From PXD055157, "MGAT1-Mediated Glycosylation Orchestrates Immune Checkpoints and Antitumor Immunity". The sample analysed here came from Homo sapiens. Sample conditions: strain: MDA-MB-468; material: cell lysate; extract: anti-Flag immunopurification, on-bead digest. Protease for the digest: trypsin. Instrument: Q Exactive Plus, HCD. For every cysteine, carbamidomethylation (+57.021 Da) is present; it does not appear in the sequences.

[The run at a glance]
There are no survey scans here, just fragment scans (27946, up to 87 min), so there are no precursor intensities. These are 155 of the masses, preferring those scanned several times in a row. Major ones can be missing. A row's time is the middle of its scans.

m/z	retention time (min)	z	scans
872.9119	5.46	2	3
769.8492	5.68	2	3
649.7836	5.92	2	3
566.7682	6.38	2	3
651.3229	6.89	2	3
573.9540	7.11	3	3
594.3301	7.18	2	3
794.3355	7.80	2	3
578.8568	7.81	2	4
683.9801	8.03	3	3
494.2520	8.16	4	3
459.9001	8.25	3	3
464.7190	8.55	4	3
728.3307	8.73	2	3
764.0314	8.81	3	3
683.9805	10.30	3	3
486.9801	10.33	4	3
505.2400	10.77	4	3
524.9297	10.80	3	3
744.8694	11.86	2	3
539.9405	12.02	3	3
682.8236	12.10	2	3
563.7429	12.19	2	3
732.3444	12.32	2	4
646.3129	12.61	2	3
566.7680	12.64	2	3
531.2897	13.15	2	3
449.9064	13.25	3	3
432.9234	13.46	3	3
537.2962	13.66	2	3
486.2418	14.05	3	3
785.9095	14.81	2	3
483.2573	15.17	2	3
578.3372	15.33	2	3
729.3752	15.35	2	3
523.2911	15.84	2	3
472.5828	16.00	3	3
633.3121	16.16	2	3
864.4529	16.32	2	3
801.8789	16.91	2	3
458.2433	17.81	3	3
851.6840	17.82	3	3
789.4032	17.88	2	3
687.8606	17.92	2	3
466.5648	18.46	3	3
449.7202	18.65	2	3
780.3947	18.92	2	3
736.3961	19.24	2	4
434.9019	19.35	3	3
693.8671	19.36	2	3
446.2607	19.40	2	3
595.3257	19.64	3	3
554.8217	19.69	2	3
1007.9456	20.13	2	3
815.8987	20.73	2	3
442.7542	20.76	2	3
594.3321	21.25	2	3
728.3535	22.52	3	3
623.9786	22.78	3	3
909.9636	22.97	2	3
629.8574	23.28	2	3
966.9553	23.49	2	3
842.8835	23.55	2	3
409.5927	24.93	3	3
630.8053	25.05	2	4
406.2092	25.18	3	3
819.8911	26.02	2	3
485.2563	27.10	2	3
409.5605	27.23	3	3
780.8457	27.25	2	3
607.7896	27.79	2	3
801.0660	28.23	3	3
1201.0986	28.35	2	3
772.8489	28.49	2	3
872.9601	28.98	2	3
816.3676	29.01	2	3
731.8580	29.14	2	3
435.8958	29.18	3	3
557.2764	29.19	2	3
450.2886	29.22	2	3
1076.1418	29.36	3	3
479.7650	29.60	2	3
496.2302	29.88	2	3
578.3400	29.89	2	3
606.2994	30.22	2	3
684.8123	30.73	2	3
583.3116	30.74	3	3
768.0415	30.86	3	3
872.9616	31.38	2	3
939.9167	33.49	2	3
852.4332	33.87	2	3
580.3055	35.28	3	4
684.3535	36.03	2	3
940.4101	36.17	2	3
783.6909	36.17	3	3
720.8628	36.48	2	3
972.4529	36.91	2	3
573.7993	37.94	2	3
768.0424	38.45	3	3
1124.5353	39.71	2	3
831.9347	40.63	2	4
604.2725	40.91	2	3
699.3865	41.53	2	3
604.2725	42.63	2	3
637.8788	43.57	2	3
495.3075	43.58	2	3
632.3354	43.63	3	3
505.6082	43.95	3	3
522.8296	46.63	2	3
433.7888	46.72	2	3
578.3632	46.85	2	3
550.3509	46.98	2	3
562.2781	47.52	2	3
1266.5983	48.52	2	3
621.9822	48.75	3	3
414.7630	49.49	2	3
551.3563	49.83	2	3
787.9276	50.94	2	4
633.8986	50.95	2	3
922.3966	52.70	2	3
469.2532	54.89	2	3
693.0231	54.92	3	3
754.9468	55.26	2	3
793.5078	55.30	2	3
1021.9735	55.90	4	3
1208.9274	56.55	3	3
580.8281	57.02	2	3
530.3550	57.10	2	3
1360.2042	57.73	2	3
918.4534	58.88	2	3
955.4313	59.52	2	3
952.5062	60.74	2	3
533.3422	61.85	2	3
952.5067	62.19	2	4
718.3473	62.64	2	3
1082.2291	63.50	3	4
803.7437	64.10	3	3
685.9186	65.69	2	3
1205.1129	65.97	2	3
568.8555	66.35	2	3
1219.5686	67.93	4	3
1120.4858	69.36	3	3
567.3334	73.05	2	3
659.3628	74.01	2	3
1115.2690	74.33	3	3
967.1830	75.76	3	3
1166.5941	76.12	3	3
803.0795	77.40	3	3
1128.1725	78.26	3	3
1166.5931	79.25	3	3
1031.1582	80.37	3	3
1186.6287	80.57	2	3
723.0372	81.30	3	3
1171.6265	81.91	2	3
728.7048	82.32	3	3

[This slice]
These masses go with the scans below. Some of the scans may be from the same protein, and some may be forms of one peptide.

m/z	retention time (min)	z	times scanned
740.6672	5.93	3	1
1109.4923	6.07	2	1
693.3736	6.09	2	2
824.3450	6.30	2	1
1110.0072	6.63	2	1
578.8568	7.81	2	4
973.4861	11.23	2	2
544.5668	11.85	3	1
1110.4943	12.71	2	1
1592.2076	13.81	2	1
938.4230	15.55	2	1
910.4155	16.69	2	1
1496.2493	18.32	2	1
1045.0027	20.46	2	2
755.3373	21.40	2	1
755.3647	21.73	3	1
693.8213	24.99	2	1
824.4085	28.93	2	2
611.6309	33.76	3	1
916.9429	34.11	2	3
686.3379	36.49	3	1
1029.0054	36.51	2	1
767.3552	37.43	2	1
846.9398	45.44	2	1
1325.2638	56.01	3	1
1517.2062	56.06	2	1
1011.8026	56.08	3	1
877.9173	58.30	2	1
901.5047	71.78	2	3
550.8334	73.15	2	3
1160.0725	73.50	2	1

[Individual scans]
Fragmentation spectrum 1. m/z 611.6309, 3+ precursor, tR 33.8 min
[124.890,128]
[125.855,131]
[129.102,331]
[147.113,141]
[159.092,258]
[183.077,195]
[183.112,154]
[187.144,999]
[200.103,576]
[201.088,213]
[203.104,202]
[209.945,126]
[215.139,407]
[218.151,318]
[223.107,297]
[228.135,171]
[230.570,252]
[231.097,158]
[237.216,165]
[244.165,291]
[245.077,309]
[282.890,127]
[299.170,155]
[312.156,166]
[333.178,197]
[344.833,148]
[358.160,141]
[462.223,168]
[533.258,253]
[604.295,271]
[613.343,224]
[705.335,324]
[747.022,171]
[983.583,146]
Proposed sequence: AQVTELEDELTAAEDAK (very strong)
Assigned peaks: 147.113 [y(1)], 218.151 [y(2)], 333.178 [y(3)], 462.223 [y(4)], 533.258 [y(5)], 604.295 [y(6)], 705.335 [y(7)], 200.103 [b(2)], 299.170 [b(3)], 129.102 [y(1)-H2O], 183.077 [b(2)-NH3], 358.160 [int(LED)]

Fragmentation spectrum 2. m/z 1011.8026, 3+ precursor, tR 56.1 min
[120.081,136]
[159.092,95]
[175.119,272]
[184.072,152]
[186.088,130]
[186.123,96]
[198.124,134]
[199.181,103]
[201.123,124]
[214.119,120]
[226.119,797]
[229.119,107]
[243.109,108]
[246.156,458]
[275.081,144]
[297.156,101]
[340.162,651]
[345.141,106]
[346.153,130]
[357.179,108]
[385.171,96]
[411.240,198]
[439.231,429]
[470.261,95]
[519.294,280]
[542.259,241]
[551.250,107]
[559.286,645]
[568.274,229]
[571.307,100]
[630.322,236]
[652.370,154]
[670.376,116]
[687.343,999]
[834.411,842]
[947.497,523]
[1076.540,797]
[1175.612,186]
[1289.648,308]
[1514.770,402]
Proposed sequence: GCGVGQMDWTQDLAPQNVELFGAPSEAR (strong)
Assigned peaks: 175.119 [y(1)], 246.156 [y(2)], 559.286 [y(5)], 630.322 [y(6)], 687.343 [y(7)], 834.411 [y(8)], 947.497 [y(9)], 1076.540 [y(10)], 1175.612 [y(11)], 1289.648 [y(12)], 1514.770 [y(14)], 275.081 [b(3)], 542.259 [y(5)-NH3], 186.088 [int(GQ)], 186.123 [int(NV-CO)], 198.124 [int(PQ-CO)], 201.123 [int(DL-CO)], 214.119 [int(NV)], 226.119 [int(PQ)], 229.119 [int(DL)], 243.109 [int(QN)], 297.156 [int(APQ)], 340.162 [int(PQN)], 345.141 [int(TQD)], 357.179 [int(QDL)], 385.171 [int(APSE)], 439.231 [int(PQNV)], 568.274 [int(PQNVE)], 120.081 [imm. F], 159.092 [imm. W]

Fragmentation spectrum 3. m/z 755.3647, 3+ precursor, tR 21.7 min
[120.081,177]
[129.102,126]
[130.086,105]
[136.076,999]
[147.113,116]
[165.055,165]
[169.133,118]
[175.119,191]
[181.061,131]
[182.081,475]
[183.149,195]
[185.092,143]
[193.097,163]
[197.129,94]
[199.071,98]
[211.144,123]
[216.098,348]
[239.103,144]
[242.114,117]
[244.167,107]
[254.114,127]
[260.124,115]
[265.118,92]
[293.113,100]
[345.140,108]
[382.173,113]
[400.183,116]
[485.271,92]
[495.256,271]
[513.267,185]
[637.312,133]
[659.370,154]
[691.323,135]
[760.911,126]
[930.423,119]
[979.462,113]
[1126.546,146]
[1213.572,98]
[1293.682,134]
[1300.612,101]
Proposed sequence: AQLGTQRSQEADVQDWEFR (weak)
Assigned peaks: 175.119 [y(1)], 637.312 [y(4)], 979.462 [y(7)], 120.081 [imm. F]

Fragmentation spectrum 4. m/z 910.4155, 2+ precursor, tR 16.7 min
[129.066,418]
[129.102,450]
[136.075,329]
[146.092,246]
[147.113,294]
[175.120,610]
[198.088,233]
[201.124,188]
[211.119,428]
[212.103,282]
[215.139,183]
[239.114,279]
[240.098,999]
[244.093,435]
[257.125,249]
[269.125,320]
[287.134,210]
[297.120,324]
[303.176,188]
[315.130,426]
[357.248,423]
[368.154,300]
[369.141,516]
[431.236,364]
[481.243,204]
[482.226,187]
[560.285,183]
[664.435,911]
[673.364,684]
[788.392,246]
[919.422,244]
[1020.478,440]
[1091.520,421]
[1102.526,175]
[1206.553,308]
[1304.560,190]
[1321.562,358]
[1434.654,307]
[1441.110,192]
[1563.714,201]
Proposed sequence: QQELDDATMDLEQQR (very strong)
Assigned peaks: 175.120 [y(1)], 303.176 [y(2)], 431.236 [y(3)], 560.285 [y(4)], 673.364 [y(5)], 788.392 [y(6)], 919.422 [y(7)], 1020.478 [y(8)], 1091.520 [y(9)], 1206.553 [y(10)], 1321.562 [y(11)], 1434.654 [y(12)], 1563.714 [y(13)], 257.125 [b(2)], 1304.560 [y(11)-NH3], 239.114 [b(2)-H2O], 240.098 [b(2)-NH3], 368.154 [b(3)-H2O], 369.141 [b(3)-NH3], 481.243 [b(4)-H2O], 482.226 [b(4)-NH3]

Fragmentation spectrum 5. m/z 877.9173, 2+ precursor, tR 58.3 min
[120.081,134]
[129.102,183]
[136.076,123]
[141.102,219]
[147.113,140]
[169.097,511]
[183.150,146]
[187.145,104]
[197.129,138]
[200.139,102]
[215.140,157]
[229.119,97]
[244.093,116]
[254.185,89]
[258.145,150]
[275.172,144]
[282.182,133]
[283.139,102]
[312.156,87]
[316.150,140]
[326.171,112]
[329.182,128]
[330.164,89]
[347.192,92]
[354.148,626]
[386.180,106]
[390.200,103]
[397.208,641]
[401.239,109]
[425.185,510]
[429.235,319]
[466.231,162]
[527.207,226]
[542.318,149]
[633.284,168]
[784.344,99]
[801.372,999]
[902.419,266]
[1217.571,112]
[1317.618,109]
Proposed sequence: not identified

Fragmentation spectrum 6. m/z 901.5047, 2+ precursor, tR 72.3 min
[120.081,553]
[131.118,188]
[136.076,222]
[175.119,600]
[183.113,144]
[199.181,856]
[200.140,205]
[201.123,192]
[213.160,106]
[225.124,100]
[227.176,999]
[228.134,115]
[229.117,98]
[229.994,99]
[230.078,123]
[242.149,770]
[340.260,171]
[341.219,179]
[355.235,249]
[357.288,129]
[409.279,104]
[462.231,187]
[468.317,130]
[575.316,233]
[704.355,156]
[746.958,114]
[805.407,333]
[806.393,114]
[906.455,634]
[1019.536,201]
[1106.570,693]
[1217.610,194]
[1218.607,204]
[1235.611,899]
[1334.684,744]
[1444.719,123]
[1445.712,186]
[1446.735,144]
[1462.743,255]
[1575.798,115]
Proposed sequence: LLLQVESLTTELSAER (very strong)
Assigned peaks: 175.119 [y(1)], 462.231 [y(4)], 575.316 [y(5)], 704.355 [y(6)], 805.407 [y(7)], 906.455 [y(8)], 1019.536 [y(9)], 1106.570 [y(10)], 1235.611 [y(11)], 1334.684 [y(12)], 1462.743 [y(13)], 227.176 [b(2)], 340.260 [b(3)], 468.317 [b(4)], 1217.610 [y(11)-H2O], 1444.719 [y(13)-H2O], 1445.712 [y(13)-NH3], 199.181 [a(2)], 183.113 [int(SL-H2O)], 200.140 [int(QV-CO)], 201.123 [int(SL)], 228.134 [int(QV)], 229.117 [int(VE)], 242.149 [int(LQ)], 341.219 [int(LQV)], 355.235 [int(LLQ)], 1218.607 [y(11)-H2O 13C]

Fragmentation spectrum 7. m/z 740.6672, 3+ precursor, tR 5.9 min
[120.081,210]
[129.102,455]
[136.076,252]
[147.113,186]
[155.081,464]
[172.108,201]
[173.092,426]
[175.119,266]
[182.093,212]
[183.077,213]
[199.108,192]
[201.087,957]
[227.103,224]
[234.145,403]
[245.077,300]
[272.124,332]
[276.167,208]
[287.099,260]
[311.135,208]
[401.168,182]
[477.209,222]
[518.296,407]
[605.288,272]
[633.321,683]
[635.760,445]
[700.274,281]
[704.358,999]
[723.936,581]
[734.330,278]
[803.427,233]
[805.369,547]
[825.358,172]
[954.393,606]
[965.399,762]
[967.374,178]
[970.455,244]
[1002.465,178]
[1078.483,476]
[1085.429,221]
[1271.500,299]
Proposed sequence: QAQQDRDEMADEVAN(+0.98)GNLSK (strong)
Assigned peaks: 147.113 [y(1)], 234.145 [y(2)], 518.296 [y(5)], 633.321 [y(6)], 704.358 [y(7)], 803.427 [y(8)], 129.102 [y(1)-H2O], 182.093 [b(2)-H2O], 183.077 [b(2)-NH3], 311.135 [b(3)-NH3], 954.393 [b(8)-NH3], 477.209 [b(8)-H2O++], 1085.429 [b(9)-NH3], 1271.500 [b(11)-NH3], 635.760 [b(11)-H2O++], 172.108 [a(2)], 245.077 [int(DE)], 287.099 [int(N(+0.98)GN)]

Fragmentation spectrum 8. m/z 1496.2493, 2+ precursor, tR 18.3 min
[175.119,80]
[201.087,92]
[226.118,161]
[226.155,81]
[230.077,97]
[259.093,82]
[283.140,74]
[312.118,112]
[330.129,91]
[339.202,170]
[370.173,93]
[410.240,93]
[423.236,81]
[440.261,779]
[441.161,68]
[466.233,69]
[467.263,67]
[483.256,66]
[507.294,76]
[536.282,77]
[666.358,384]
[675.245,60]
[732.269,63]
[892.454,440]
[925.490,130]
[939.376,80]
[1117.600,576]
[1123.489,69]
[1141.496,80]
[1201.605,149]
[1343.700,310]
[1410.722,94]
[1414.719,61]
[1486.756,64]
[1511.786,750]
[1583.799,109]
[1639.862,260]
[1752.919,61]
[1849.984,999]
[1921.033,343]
Proposed sequence: EEAEESGPQLAPLGAPAPEPKPEPEPPAR isolated at M+1 (very strong)
Assigned peaks: 175.119 [y(1)], 440.261 [y(4)], 666.358 [y(6)], 892.454 [y(8)], 1117.600 [y(10)], 1343.700 [y(12)], 1414.719 [y(13)], 1511.786 [y(14)], 1639.862 [y(16)], 1752.919 [y(17)], 1849.984 [y(18)], 925.490 [y(18)++], 1921.033 [y(19)], 259.093 [b(2)], 330.129 [b(3)], 675.245 [b(6)], 732.269 [b(7)], 1141.496 [b(11)], 423.236 [y(4)-NH3], 312.118 [b(3)-H2O], 441.161 [b(4)-H2O], 939.376 [b(9)-H2O], 1123.489 [b(11)-H2O], 201.087 [int(EA)], 226.118 [int(PQ)], 226.155 [int(PK)], 283.140 [int(GPQ)], 339.202 [int(PQL)], 370.173 [int(SGPQ)], 410.240 [int(PQLA)], 507.294 [int(PQLAP)]

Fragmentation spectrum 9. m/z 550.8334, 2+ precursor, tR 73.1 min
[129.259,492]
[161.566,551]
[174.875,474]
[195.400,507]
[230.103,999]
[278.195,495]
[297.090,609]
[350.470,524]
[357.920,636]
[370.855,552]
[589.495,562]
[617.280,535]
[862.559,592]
Proposed sequence: THFSVRLLK (weak)
Assigned peaks: 862.559 [y(7)]

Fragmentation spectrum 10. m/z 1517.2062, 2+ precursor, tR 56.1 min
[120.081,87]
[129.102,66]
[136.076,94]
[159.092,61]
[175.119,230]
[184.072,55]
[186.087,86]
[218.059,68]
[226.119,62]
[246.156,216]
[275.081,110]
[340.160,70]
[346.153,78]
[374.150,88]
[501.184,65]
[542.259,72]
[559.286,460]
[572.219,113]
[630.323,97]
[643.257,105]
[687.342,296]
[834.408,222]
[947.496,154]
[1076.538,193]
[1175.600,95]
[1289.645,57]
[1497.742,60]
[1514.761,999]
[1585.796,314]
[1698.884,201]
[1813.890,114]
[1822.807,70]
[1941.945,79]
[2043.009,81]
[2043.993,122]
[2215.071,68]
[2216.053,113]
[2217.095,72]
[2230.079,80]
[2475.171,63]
Same neutral mass as scan 2, in a different charge state and at about the same time. The peaks in common include that scan's y(6), y(7), y(8), y(9), y(10), y(11), y(12) and y(14).
Proposed sequence: GCGVGQMDWTQDLAPQNVELFGAPSEAR (very strong)
Assigned peaks: 175.119 [y(1)], 246.156 [y(2)], 559.286 [y(5)], 630.323 [y(6)], 687.342 [y(7)], 834.408 [y(8)], 947.496 [y(9)], 1076.538 [y(10)], 1175.600 [y(11)], 1289.645 [y(12)], 1514.761 [y(14)], 1585.796 [y(15)], 1698.884 [y(16)], 1813.890 [y(17)], 1941.945 [y(18)], 2043.009 [y(19)], 2475.171 [y(22)], 218.059 [b(2)], 275.081 [b(3)], 374.150 [b(4)], 542.259 [y(5)-NH3], 1497.742 [y(14)-NH3], 346.153 [a(4)], 186.087 [int(GQ)], 226.119 [int(PQ)], 340.160 [int(PQN)], 120.081 [imm. F], 159.092 [imm. W]

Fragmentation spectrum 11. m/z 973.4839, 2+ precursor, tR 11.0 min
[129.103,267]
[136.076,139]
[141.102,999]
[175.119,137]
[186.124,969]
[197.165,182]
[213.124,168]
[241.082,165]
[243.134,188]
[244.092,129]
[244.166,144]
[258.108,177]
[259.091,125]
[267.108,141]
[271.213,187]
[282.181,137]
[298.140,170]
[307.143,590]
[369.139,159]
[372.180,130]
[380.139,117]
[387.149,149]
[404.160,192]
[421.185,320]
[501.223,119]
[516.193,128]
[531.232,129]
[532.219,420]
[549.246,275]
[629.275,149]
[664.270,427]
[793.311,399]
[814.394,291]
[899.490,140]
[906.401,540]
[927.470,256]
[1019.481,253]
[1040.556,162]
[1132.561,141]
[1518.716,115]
Proposed sequence: EAVEKELGALQQCWER (weak)
Assigned peaks: 175.119 [y(1)], 906.401 [y(6)], 1019.481 [y(7)], 927.470 [b(9)], 1040.556 [b(10)]

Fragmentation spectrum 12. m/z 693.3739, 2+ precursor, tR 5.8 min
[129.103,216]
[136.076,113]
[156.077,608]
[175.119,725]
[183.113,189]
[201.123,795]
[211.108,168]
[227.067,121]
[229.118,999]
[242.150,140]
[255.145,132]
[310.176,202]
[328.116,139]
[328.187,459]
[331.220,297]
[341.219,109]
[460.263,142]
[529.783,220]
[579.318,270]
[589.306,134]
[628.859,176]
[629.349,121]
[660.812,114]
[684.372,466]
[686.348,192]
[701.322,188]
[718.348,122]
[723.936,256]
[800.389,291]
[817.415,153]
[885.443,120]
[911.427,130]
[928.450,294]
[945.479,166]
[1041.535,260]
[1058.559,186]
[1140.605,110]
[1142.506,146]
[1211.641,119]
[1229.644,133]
Proposed sequence: EVVLQVEEERR (very strong)
Assigned peaks: 175.119 [y(1)], 331.220 [y(2)], 460.263 [y(3)], 589.306 [y(4)], 718.348 [y(5)], 817.415 [y(6)], 945.479 [y(7)], 1058.559 [y(8)], 529.783 [y(8)++], 579.318 [y(9)++], 229.118 [b(2)], 328.187 [b(3)], 701.322 [y(5)-NH3], 800.389 [y(6)-NH3], 928.450 [y(7)-NH3], 1041.535 [y(8)-NH3], 1140.605 [y(9)-NH3], 211.108 [b(2)-H2O], 310.176 [b(3)-H2O], 201.123 [a(2)], 684.372 [parent-H2O++], 242.150 [int(LQ)], 341.219 [int(VLQ)]

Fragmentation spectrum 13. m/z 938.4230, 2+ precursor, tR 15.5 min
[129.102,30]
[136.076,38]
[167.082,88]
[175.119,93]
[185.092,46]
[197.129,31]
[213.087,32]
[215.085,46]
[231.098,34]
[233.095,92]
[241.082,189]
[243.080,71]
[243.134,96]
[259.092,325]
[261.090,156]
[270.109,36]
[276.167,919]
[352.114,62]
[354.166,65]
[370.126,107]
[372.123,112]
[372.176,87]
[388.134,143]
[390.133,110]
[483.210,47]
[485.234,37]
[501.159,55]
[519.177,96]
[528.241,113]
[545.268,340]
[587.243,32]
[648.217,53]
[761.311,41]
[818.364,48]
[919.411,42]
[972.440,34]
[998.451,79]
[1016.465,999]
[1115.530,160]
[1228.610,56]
Proposed sequence: EMEEELVPTGSEPGDTR (very strong)
Assigned peaks: 175.119 [y(1)], 276.167 [y(2)], 545.268 [y(5)], 818.364 [y(8)], 919.411 [y(9)], 1016.465 [y(10)], 1115.530 [y(11)], 1228.610 [y(12)], 261.090 [b(2)], 390.133 [b(3)], 519.177 [b(4)], 648.217 [b(5)], 528.241 [y(5)-NH3], 998.451 [y(10)-H2O], 243.080 [b(2)-H2O], 372.123 [b(3)-H2O], 501.159 [b(4)-H2O], 233.095 [a(2)], 197.129 [int(VP)], 231.098 [int(EE-CO)], 241.082 [int(EE-H2O)], 243.134 [int(EL)], 259.092 [int(EE)], 270.109 [int(PGD)], 354.166 [int(EEL-H2O)], 370.126 [int(EEE-H2O)], 372.176 [int(EEL)], 388.134 [int(EEE)]

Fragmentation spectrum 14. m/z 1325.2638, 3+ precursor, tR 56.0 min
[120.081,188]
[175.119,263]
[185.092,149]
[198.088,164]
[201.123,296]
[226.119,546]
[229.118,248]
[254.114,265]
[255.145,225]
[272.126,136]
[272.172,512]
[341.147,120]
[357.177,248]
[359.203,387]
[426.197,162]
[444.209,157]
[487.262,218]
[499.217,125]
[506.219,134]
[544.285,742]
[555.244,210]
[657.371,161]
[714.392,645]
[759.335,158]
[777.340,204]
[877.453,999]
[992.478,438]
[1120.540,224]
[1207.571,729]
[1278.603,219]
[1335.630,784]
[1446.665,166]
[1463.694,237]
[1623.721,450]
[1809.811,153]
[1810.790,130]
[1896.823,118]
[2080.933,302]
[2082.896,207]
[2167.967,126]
Proposed sequence: DLQSEFGITGDPQPSSFSPSSWCQGASQDYGLGGASPR (very strong)
Assigned peaks: 175.119 [y(1)], 272.172 [y(2)], 359.203 [y(3)], 487.262 [y(5)], 544.285 [y(6)], 657.371 [y(7)], 714.392 [y(8)], 877.453 [y(9)], 992.478 [y(10)], 1120.540 [y(11)], 1207.571 [y(12)], 1278.603 [y(13)], 1335.630 [y(14)], 1463.694 [y(15)], 1623.721 [y(16)], 1809.811 [y(17)], 1896.823 [y(18)], 2080.933 [y(20)], 229.118 [b(2)], 357.177 [b(3)], 444.209 [b(4)], 777.340 [b(7)], 255.145 [y(2)-NH3], 1446.665 [y(15)-NH3], 426.197 [b(4)-H2O], 555.244 [b(5)-H2O], 759.335 [b(7)-H2O], 201.123 [a(2)], 185.092 [int(PS)], 226.119 [int(PQ)], 254.114 [int(PSS-H2O)], 272.126 [int(PSS)], 341.147 [int(DPQ)], 120.081 [imm. F]

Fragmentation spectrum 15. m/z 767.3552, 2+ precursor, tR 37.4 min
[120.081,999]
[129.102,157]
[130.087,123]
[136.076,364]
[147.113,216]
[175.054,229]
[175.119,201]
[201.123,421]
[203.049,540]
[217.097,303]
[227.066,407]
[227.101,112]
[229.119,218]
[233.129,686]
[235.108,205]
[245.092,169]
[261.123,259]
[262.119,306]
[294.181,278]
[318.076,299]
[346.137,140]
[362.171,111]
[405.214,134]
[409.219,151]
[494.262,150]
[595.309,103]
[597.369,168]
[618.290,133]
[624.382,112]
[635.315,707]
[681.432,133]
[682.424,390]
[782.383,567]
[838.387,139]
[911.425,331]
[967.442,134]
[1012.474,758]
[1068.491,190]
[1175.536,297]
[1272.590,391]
Proposed sequence: FNPYTEFPEFSR (very strong)
Assigned peaks: 175.119 [y(1)], 409.219 [y(3)], 635.315 [y(5)], 782.383 [y(6)], 911.425 [y(7)], 1012.474 [y(8)], 1175.536 [y(9)], 1272.590 [y(10)], 262.119 [b(2)], 618.290 [y(5)-NH3], 245.092 [b(2)-NH3], 217.097 [int(FS-H2O)], 227.101 [int(PE)], 233.129 [int(PY-CO)], 235.108 [int(FS)], 261.123 [int(PY)], 362.171 [int(PYT)], 120.081 [imm. F], 136.076 [imm. Y]

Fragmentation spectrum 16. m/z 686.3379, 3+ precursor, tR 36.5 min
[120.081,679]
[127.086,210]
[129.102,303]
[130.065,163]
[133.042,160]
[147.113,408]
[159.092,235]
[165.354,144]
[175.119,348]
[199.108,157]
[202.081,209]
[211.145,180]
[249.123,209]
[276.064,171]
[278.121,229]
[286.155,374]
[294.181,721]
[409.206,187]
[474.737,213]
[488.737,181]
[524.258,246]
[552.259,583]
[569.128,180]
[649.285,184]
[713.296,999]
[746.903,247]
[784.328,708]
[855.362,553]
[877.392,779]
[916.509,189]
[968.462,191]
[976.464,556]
Proposed sequence: LDWHPNNVLLAAGSCDFK (very strong)
Assigned peaks: 147.113 [y(1)], 294.181 [y(2)], 409.206 [y(3)], 713.296 [y(6)], 784.328 [y(7)], 855.362 [y(8)], 968.462 [y(9)], 552.259 [b(4)], 877.392 [b(7)], 976.464 [b(8)], 488.737 [b(8)++], 129.102 [y(1)-H2O], 524.258 [a(4)], 276.064 [int(CD)], 120.081 [imm. F], 133.042 [imm. C(cam)], 159.092 [imm. W]

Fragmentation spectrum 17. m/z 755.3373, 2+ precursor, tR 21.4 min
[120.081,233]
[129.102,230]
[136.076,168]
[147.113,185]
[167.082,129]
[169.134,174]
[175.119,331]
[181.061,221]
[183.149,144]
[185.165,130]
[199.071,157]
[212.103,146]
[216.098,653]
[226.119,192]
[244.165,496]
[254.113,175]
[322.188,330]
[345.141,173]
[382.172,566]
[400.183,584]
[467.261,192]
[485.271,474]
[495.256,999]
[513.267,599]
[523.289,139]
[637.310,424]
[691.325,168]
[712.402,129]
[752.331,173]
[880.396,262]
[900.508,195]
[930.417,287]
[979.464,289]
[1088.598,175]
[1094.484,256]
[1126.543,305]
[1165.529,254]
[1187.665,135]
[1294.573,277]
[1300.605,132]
Proposed sequence: SQEADVQDWEFR (very strong)
Assigned peaks: 175.119 [y(1)], 322.188 [y(2)], 637.310 [y(4)], 752.331 [y(5)], 880.396 [y(6)], 979.464 [y(7)], 1094.484 [y(8)], 1165.529 [y(9)], 1294.573 [y(10)], 216.098 [b(2)], 345.141 [b(3)], 199.071 [b(2)-NH3], 120.081 [imm. F]
Looks chimeric with: LPSSPVYEDAASFK, charge 2, m/z 755.88; its peaks: 147.113 [y(1)], 523.289 [y(5)], 930.417 [y(8)], 1126.543 [y(10)], 1300.605 [y(12)]

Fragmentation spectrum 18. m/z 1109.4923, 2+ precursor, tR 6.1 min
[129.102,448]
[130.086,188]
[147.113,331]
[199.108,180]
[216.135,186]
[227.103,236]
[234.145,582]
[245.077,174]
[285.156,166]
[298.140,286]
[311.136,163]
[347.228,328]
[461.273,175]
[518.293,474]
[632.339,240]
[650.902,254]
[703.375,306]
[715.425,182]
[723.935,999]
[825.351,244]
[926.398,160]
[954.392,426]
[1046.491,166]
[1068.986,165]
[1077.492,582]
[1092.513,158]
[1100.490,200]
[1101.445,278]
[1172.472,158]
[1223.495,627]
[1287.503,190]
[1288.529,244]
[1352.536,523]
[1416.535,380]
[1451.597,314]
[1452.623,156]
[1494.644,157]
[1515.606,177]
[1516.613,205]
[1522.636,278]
Against scan 7, the neutral mass is about 2.01 Da lighter. Shared peaks include that scan's y(1), y(2) and y(5).
Proposed sequence: (-17.03)-QAQQDRDEM(+15.99)ADEVANGNLSK (very strong)
Assigned peaks: 147.113 [y(1)], 234.145 [y(2)], 347.228 [y(3)], 461.273 [y(4)], 518.293 [y(5)], 632.339 [y(6)], 703.375 [y(7)], 311.136 [b(3)], 825.351 [b(7)], 954.392 [b(8)], 1172.472 [b(10)], 1287.503 [b(11)], 1416.535 [b(12)], 1515.606 [b(13)], 129.102 [y(1)-H2O], 130.086 [y(1)-NH3], 216.135 [y(2)-H2O], 1223.495 [b(11)-CH4SO], 1352.536 [b(12)-CH4SO], 1522.636 [b(14)-CH4SO], 926.398 [a(8)], 1077.492 [parent-CH4SO++], 1100.490 [parent-H2O++], 245.077 [int(DE)], 285.156 [int(VAN)], 1516.613 [b(13) 13C]

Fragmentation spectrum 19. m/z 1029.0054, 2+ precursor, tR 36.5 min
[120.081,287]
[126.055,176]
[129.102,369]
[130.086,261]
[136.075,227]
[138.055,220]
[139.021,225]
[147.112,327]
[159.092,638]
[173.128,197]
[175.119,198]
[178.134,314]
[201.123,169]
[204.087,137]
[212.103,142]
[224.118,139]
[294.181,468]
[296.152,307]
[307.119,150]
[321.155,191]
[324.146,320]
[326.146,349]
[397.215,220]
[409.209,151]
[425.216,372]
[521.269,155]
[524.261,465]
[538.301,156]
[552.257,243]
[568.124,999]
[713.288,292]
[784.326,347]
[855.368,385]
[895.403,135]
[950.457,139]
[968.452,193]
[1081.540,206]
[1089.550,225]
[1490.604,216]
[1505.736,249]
Same neutral mass as scan 16, in a different charge state and at about the same time. Shared peaks include scan 16's b(4), y(1), y(2), y(3), y(6), y(7), y(8) and y(9).
Proposed sequence: LDWHPNNVLLAAGSCDFK (very strong)
Assigned peaks: 147.112 [y(1)], 294.181 [y(2)], 409.209 [y(3)], 713.288 [y(6)], 784.326 [y(7)], 855.368 [y(8)], 968.452 [y(9)], 1081.540 [y(10)], 1505.736 [y(14)], 552.257 [b(4)], 1089.550 [b(9)], 129.102 [y(1)-H2O], 130.086 [y(1)-NH3], 201.123 [a(2)], 524.261 [a(4)], 212.103 [int(PN)], 296.152 [int(WH-CO)], 324.146 [int(WH)], 326.146 [int(PNN)], 425.216 [int(PNNV)], 538.301 [int(PNNVL)], 120.081 [imm. F], 159.092 [imm. W]

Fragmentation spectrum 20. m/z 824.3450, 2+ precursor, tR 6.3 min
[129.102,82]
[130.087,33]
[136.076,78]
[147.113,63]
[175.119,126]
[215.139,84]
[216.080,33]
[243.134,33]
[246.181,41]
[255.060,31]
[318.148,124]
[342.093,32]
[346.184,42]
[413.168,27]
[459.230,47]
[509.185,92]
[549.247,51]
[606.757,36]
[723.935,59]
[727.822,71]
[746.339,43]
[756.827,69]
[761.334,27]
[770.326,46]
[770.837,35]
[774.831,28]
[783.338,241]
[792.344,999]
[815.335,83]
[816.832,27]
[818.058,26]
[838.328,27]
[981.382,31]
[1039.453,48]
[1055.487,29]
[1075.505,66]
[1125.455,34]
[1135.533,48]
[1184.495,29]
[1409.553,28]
Proposed sequence: ELEDVTESAESM(+15.99)NR and a sodium ion in place of a proton (+21.982 Da), position not fixed by the fragments (very weak)
Assigned peaks: 175.119 [y(1)], 243.134 [b(2)], 509.185 [b(4)], 1125.455 [b(10)], 459.230 [y(4)-CH4SO], 746.339 [y(7)-CH4SO], 1075.505 [y(10)-CH4SO], 215.139 [a(2)], 792.344 [parent-CH4SO++], 815.335 [parent-H2O++]

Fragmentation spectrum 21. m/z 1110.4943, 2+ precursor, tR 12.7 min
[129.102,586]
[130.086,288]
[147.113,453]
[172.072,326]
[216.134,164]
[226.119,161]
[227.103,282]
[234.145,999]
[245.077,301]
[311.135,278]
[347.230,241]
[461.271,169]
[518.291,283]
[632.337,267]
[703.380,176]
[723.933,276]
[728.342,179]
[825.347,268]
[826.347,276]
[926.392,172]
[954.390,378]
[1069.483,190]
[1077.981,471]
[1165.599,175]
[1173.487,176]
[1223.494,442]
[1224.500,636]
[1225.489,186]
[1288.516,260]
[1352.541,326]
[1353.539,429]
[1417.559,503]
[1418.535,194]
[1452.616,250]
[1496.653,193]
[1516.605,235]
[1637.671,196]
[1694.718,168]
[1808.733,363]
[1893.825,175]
Proposed sequence: QAQQDRDEMADEVANGNLSK isolated at M+1 (moderate); or QAQQDRDEMADEVAN(+0.98)GNLSK (very weak)
Assigned peaks, taking the likeliest candidate: 147.113 [y(1)], 234.145 [y(2)], 347.230 [y(3)], 461.271 [y(4)], 518.291 [y(5)], 632.337 [y(6)], 703.380 [y(7)], 1173.487 [b(10)], 1288.516 [b(11)], 1417.559 [b(12)], 1516.605 [b(13)], 129.102 [y(1)-H2O], 130.086 [y(1)-NH3], 216.134 [y(2)-H2O], 311.135 [b(3)-NH3], 825.347 [b(7)-NH3], 954.390 [b(8)-NH3], 172.072 [int(NG)], 245.077 [int(DE)], 826.347 [b(7)-NH3 13C]

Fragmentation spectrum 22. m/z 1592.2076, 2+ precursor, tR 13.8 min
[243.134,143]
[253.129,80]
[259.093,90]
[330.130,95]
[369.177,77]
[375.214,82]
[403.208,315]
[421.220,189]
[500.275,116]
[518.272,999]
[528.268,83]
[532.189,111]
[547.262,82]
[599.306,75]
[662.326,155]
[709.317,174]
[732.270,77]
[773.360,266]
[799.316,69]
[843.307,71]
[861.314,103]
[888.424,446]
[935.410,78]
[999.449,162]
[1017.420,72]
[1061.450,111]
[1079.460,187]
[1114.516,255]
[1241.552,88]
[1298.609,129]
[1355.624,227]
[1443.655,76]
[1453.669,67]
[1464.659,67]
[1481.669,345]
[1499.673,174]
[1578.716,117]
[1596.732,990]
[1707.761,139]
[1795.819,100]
Proposed sequence: LEEGVASDEEAEEAQPGSGPSPEPEGSPPAHP (strong)
Assigned peaks: 253.129 [y(2)], 421.220 [y(4)], 518.272 [y(5)], 662.326 [y(7)], 888.424 [y(9)], 1114.516 [y(11)], 1298.609 [y(13)], 1355.624 [y(14)], 1499.673 [y(16)], 1596.732 [y(17)], 1795.819 [y(19)], 243.134 [b(2)], 528.268 [b(5)], 599.306 [b(6)], 403.208 [y(4)-H2O], 773.360 [y(8)-H2O], 999.449 [y(10)-H2O], 1481.669 [y(16)-H2O], 1578.716 [y(17)-H2O], 1707.761 [y(18)-NH3], 500.275 [a(5)], 259.093 [int(EE)], 330.130 [int(EEA)]

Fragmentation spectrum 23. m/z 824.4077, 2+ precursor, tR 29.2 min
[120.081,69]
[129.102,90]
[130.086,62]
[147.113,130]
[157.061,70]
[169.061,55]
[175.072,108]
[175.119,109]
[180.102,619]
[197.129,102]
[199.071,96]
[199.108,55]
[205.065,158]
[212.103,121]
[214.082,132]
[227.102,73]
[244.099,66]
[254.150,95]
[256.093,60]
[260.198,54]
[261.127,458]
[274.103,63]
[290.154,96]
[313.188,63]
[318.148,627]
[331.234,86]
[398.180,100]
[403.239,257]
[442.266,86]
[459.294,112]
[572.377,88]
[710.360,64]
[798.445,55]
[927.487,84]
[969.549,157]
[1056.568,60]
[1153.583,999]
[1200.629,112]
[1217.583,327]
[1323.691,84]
Proposed sequence: SSGSEGSSPNWLQALK (very strong)
Assigned peaks: 147.113 [y(1)], 260.198 [y(2)], 331.234 [y(3)], 459.294 [y(4)], 572.377 [y(5)], 969.549 [y(8)], 1056.568 [y(9)], 1200.629 [y(11)], 175.072 [b(2)], 129.102 [y(1)-H2O], 130.086 [y(1)-NH3], 442.266 [y(4)-NH3], 157.061 [b(2)-H2O], 214.082 [b(3)-H2O]

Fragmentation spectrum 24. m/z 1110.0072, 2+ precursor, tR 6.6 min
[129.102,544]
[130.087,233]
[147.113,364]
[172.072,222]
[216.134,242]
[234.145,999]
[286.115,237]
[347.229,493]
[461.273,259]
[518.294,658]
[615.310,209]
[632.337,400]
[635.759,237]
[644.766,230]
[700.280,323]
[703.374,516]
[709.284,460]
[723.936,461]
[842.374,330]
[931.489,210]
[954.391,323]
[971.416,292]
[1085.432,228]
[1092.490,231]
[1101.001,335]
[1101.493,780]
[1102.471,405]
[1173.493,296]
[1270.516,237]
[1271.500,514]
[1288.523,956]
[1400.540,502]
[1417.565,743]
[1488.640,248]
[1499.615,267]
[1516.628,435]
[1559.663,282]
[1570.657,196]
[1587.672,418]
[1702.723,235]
Compared with scan 7, the neutral mass is about 0.98 Da lighter. Shared peaks include that scan's y(1), y(2) and y(5). Shifted by that mass: that scan's y(6) to 632.337, y(7) to 703.374.
Proposed sequence: QAQQDRDEMADEVANGNLSK (very strong)
Assigned peaks: 147.113 [y(1)], 234.145 [y(2)], 347.229 [y(3)], 461.273 [y(4)], 518.294 [y(5)], 632.337 [y(6)], 703.374 [y(7)], 931.489 [y(9)], 842.374 [b(7)], 971.416 [b(8)], 1173.493 [b(10)], 1288.523 [b(11)], 644.766 [b(11)++], 1417.565 [b(12)], 709.284 [b(12)++], 1516.628 [b(13)], 1587.672 [b(14)], 129.102 [y(1)-H2O], 130.087 [y(1)-NH3], 216.134 [y(2)-H2O], 615.310 [y(6)-NH3], 954.391 [b(8)-NH3], 1085.432 [b(9)-NH3], 1270.516 [b(11)-H2O], 1271.500 [b(11)-NH3], 635.759 [b(11)-H2O++], 1400.540 [b(12)-NH3], 700.280 [b(12)-H2O++], 1499.615 [b(13)-NH3], 1570.657 [b(14)-NH3], 1488.640 [a(13)], 1101.001 [parent-H2O++], 1101.493 [parent-NH3++], 172.072 [int(NG)], 286.115 [int(NGN)]

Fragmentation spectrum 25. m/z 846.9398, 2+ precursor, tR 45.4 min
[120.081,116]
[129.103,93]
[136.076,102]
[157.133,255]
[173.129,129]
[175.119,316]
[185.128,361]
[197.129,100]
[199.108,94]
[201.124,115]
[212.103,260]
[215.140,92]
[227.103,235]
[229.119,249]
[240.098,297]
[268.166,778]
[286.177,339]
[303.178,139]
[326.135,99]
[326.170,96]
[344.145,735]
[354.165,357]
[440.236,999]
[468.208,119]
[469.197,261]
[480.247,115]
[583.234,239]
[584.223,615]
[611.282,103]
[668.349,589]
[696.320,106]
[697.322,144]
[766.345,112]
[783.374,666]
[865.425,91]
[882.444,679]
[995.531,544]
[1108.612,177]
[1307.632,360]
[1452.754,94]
Proposed sequence: unidentified

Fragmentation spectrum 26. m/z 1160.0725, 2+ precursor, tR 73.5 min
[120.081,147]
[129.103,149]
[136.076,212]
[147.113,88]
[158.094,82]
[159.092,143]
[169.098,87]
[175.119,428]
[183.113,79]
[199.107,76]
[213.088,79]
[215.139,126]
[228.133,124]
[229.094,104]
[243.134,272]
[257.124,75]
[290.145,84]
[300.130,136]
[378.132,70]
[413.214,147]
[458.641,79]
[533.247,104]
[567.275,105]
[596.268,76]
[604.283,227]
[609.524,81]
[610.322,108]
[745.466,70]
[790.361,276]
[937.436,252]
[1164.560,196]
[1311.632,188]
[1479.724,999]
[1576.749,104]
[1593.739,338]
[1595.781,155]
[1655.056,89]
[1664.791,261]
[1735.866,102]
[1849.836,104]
Proposed sequence: LELNNAANPAFNLFWAGWDR (very strong)
Assigned peaks: 175.119 [y(1)], 290.145 [y(2)], 533.247 [y(4)], 604.283 [y(5)], 790.361 [y(6)], 937.436 [y(7)], 1164.560 [y(9)], 1311.632 [y(10)], 1479.724 [y(12)], 1593.739 [y(13)], 1664.791 [y(14)], 1735.866 [y(15)], 243.134 [b(2)], 158.094 [y(1)-NH3], 1576.749 [y(13)-NH3], 567.275 [b(5)-NH3], 215.139 [a(2)], 169.098 [int(PA)], 228.133 [int(LN)], 229.094 [int(NN)], 257.124 [int(NAA)], 300.130 [int(NNA)], 413.214 [int(LNNA)], 120.081 [imm. F], 159.092 [imm. W]

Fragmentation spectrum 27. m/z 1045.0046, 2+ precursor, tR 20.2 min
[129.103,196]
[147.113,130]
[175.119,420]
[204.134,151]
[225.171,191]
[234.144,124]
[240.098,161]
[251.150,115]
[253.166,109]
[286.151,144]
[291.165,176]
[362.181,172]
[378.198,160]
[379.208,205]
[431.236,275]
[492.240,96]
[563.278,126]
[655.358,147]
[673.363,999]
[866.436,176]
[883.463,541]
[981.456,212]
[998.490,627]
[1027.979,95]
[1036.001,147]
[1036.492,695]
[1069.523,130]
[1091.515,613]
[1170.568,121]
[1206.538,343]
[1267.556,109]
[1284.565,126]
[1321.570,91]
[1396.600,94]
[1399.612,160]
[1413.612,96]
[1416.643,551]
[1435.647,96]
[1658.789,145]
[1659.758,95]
Against scan 4, the neutral mass is about 269.18 Da heavier. Shared peaks include that scan's y(1), y(3), y(5), y(9), y(10) and y(11).
Proposed sequence: RLQQELDDATMDLEQQR (very strong)
Assigned peaks: 175.119 [y(1)], 431.236 [y(3)], 673.363 [y(5)], 1091.515 [y(9)], 1206.538 [y(10)], 1321.570 [y(11)], 655.358 [b(5)], 883.463 [b(7)], 998.490 [b(8)], 1069.523 [b(9)], 1170.568 [b(10)], 1416.643 [b(12)], 286.151 [y(2)-NH3], 253.166 [b(2)-NH3], 866.436 [b(7)-NH3], 981.456 [b(8)-NH3], 1399.612 [b(12)-NH3], 1036.001 [parent-H2O++], 1036.492 [parent-NH3++]
Looks chimeric with: QAQQERDELADEIANSSGK, charge 2, m/z 1045.00; its peaks: 147.113 [y(1)], 204.134 [y(2)], 291.165 [y(3)], 378.198 [y(4)], 492.240 [y(5)], 563.278 [y(6)]

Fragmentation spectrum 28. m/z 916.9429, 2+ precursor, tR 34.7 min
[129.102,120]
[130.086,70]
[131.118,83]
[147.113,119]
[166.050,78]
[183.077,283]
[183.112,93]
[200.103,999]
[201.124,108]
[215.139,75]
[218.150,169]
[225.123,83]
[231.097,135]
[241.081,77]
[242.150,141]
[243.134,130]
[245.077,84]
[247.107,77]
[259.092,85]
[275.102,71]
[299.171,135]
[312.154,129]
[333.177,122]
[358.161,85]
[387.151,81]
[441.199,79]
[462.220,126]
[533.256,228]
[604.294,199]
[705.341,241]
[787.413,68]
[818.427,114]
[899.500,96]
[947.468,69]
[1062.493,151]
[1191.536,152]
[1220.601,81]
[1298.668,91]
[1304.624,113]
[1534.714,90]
Same neutral mass as scan 1, in a different charge state. The peaks in common include scan 1's b(3), y(1), y(2), y(3), y(4), y(5), y(6) and y(7).
Proposed sequence: AQVTELEDELTAAEDAK (very strong)
Assigned peaks: 147.113 [y(1)], 218.150 [y(2)], 333.177 [y(3)], 462.220 [y(4)], 533.256 [y(5)], 604.294 [y(6)], 705.341 [y(7)], 818.427 [y(8)], 947.468 [y(9)], 1062.493 [y(10)], 1191.536 [y(11)], 1304.624 [y(12)], 1534.714 [y(14)], 200.103 [b(2)], 299.171 [b(3)], 129.102 [y(1)-H2O], 130.086 [y(1)-NH3], 201.124 [y(2)-NH3], 183.077 [b(2)-NH3], 215.139 [int(LT)], 225.123 [int(EL-H2O)], 231.097 [int(TE)], 243.134 [int(EL)], 245.077 [int(ED)], 358.161 [int(LED)], 387.151 [int(AAED)]

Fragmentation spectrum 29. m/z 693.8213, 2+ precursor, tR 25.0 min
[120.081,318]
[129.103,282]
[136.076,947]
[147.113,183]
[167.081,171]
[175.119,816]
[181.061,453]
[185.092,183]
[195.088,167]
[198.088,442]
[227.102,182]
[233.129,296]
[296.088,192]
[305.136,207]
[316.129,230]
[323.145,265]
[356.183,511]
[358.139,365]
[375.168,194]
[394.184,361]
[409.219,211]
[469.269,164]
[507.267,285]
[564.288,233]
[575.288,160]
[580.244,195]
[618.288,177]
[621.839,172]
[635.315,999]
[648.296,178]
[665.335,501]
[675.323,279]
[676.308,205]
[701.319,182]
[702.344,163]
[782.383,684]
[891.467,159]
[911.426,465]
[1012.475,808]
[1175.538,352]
Relative to scan 15, this peptide measures about 147.07 Da lighter. Recurring here: scan 15's y(1), y(3), y(5), y(6), y(7), y(8) and y(9).
Proposed sequence: NPYTEFPEFSR (very strong)
Assigned peaks: 175.119 [y(1)], 409.219 [y(3)], 635.315 [y(5)], 782.383 [y(6)], 911.426 [y(7)], 1012.475 [y(8)], 1175.538 [y(9)], 375.168 [b(3)], 618.288 [y(5)-NH3], 358.139 [b(3)-NH3], 227.102 [int(PE)], 120.081 [imm. F], 136.076 [imm. Y]

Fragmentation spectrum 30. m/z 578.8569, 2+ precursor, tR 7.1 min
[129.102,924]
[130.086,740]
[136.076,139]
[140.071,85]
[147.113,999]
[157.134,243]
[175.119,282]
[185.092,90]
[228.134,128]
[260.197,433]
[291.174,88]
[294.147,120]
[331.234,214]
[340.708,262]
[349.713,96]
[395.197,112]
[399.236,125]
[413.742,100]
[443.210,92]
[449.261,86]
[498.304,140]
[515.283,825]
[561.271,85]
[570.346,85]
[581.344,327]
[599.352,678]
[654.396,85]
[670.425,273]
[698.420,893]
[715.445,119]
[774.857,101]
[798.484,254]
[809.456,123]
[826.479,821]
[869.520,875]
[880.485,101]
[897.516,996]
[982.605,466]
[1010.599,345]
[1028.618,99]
Proposed sequence: RLEVTVQALK (very strong)
Assigned peaks: 147.113 [y(1)], 260.197 [y(2)], 331.234 [y(3)], 399.236 [b(3)], 498.304 [b(4)], 599.352 [b(5)], 698.420 [b(6)], 349.713 [b(6)++], 826.479 [b(7)], 413.742 [b(7)++], 897.516 [b(8)], 449.261 [b(8)++], 1010.599 [b(9)], 129.102 [y(1)-H2O], 130.086 [y(1)-NH3], 581.344 [b(5)-H2O], 291.174 [b(5)-H2O++], 340.708 [b(6)-H2O++], 809.456 [b(7)-NH3], 880.485 [b(8)-NH3], 670.425 [a(6)], 798.484 [a(7)], 869.520 [a(8)], 982.605 [a(9)], 570.346 [parent-NH3++], 228.134 [int(VQ)]

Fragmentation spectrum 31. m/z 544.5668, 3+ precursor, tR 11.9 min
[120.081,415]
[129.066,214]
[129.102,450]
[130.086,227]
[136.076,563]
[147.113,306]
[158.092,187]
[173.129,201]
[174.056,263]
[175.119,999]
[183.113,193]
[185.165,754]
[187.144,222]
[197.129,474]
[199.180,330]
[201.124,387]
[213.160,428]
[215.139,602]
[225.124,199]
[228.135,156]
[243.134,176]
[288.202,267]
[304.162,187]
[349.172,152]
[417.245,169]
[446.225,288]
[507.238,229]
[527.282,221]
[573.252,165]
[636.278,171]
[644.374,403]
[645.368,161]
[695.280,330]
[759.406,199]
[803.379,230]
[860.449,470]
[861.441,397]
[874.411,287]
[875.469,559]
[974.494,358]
Proposed sequence: ELEDVTESAESMNR with a sodium ion in place of a proton (+21.982 Da) (unlocalised) (weak)
Assigned peaks: 175.119 [y(1)], 507.238 [y(4)], 636.278 [y(5)], 573.252 [y(10)++], 695.280 [y(12)++], 243.134 [b(2)], 158.092 [y(1)-NH3], 225.124 [b(2)-H2O], 215.139 [a(2)]

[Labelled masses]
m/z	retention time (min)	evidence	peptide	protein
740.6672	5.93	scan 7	QAQQDRDEMADEVAN(+0.98)GNLSK	MYH14
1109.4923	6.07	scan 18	(-17.03)-QAQQDRDEM(+15.99)ADEVANGNLSK	MYH14
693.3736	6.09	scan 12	EVVLQVEEERR	MYH14
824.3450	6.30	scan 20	ELEDVTESAESM(+15.99)NR, carrying a sodium ion in place of a proton (+21.982 Da) at an undetermined site (only a guess)	MYH14, if the peptide is right
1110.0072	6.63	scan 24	QAQQDRDEMADEVANGNLSK	MYH14
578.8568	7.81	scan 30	RLEVTVQALK	MYH14
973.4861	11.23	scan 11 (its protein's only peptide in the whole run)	EAVEKELGALQQCWER (uncertain)	TEDC1, if the peptide is right (rests on one peptide)
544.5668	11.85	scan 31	ELEDVTESAESMNR with a sodium ion in place of a proton (+21.982 Da) (unlocalised) (only a guess)	MYH14, if the peptide is right
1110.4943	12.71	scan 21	QAQQDRDEMADEVANGNLSK isolated at M+1 (uncertain)	MYH14, if the peptide is right
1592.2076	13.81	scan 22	LEEGVASDEEAEEAQPGSGPSPEPEGSPPAHP	MYH14
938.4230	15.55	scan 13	EMEEELVPTGSEPGDTR	TNKS1BP1
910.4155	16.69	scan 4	QQELDDATMDLEQQR	MYH14
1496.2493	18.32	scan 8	EEAEESGPQLAPLGAPAPEPKPEPEPPAR isolated at M+1	EFHD1
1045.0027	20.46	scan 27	RLQQELDDATMDLEQQR	MYH14
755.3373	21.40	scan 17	SQEADVQDWEFR	TNKS1BP1
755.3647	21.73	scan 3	AQLGTQRSQEADVQDWEFR (uncertain)	TNKS1BP1, if the peptide is right
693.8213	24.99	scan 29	NPYTEFPEFSR	EFHD1
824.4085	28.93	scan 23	SSGSEGSSPNWLQALK	TNKS1BP1
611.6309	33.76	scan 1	AQVTELEDELTAAEDAK	MYH14
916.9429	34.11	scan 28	AQVTELEDELTAAEDAK	MYH14
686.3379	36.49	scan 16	LDWHPNNVLLAAGSCDFK	ARPC1B (or a close relative)
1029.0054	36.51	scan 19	LDWHPNNVLLAAGSCDFK	ARPC1B (or a close relative)
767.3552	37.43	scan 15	FNPYTEFPEFSR	EFHD1
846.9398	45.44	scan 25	unknown	-
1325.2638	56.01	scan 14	DLQSEFGITGDPQPSSFSPSSWCQGASQDYGLGGASPR	TNKS1BP1
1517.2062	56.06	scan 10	GCGVGQMDWTQDLAPQNVELFGAPSEAR	TNKS1BP1
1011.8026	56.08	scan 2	GCGVGQMDWTQDLAPQNVELFGAPSEAR	TNKS1BP1
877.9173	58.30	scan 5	unknown	-
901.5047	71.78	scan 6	LLLQVESLTTELSAER	MYH14
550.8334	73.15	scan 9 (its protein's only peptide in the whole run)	THFSVRLLK (uncertain)	ADRA1A, if the peptide is right (rests on one peptide)
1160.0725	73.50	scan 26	LELNNAANPAFNLFWAGWDR	Protease 1 (P15636) of Achromobacter lyticus, a contaminant

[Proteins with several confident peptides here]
- Scans 1, 4, 6, 7, 12, 18, 22, 24, 27, 28 and 30: 8 peptides of Myosin-14 (MYH14, Q7Z406). These scans cover residues 1441-1457, 1563-1579, 1581-1590, 1722-1741, 1779-1794, 1870-1880 and 1963-1994 of its 1995 residues. Scans 20, 21 and 31 may belong here too.
- Scans 2, 10, 13, 14, 17 and 23: 5 peptides of 182 kDa tankyrase-1-binding protein (TNKS1BP1, Q9C0C2). These scans cover residues 19-35, 727-764, 836-847, 1336-1363 and 1708-1723 of its 1729 residues. Scan 3 may belong here too.
- Scans 8, 15 and 29: 3 peptides of EF-hand domain-containing protein D1 (EFHD1, Q9BUP0). These scans cover residues 17-45 and 78-89 of its 239 residues.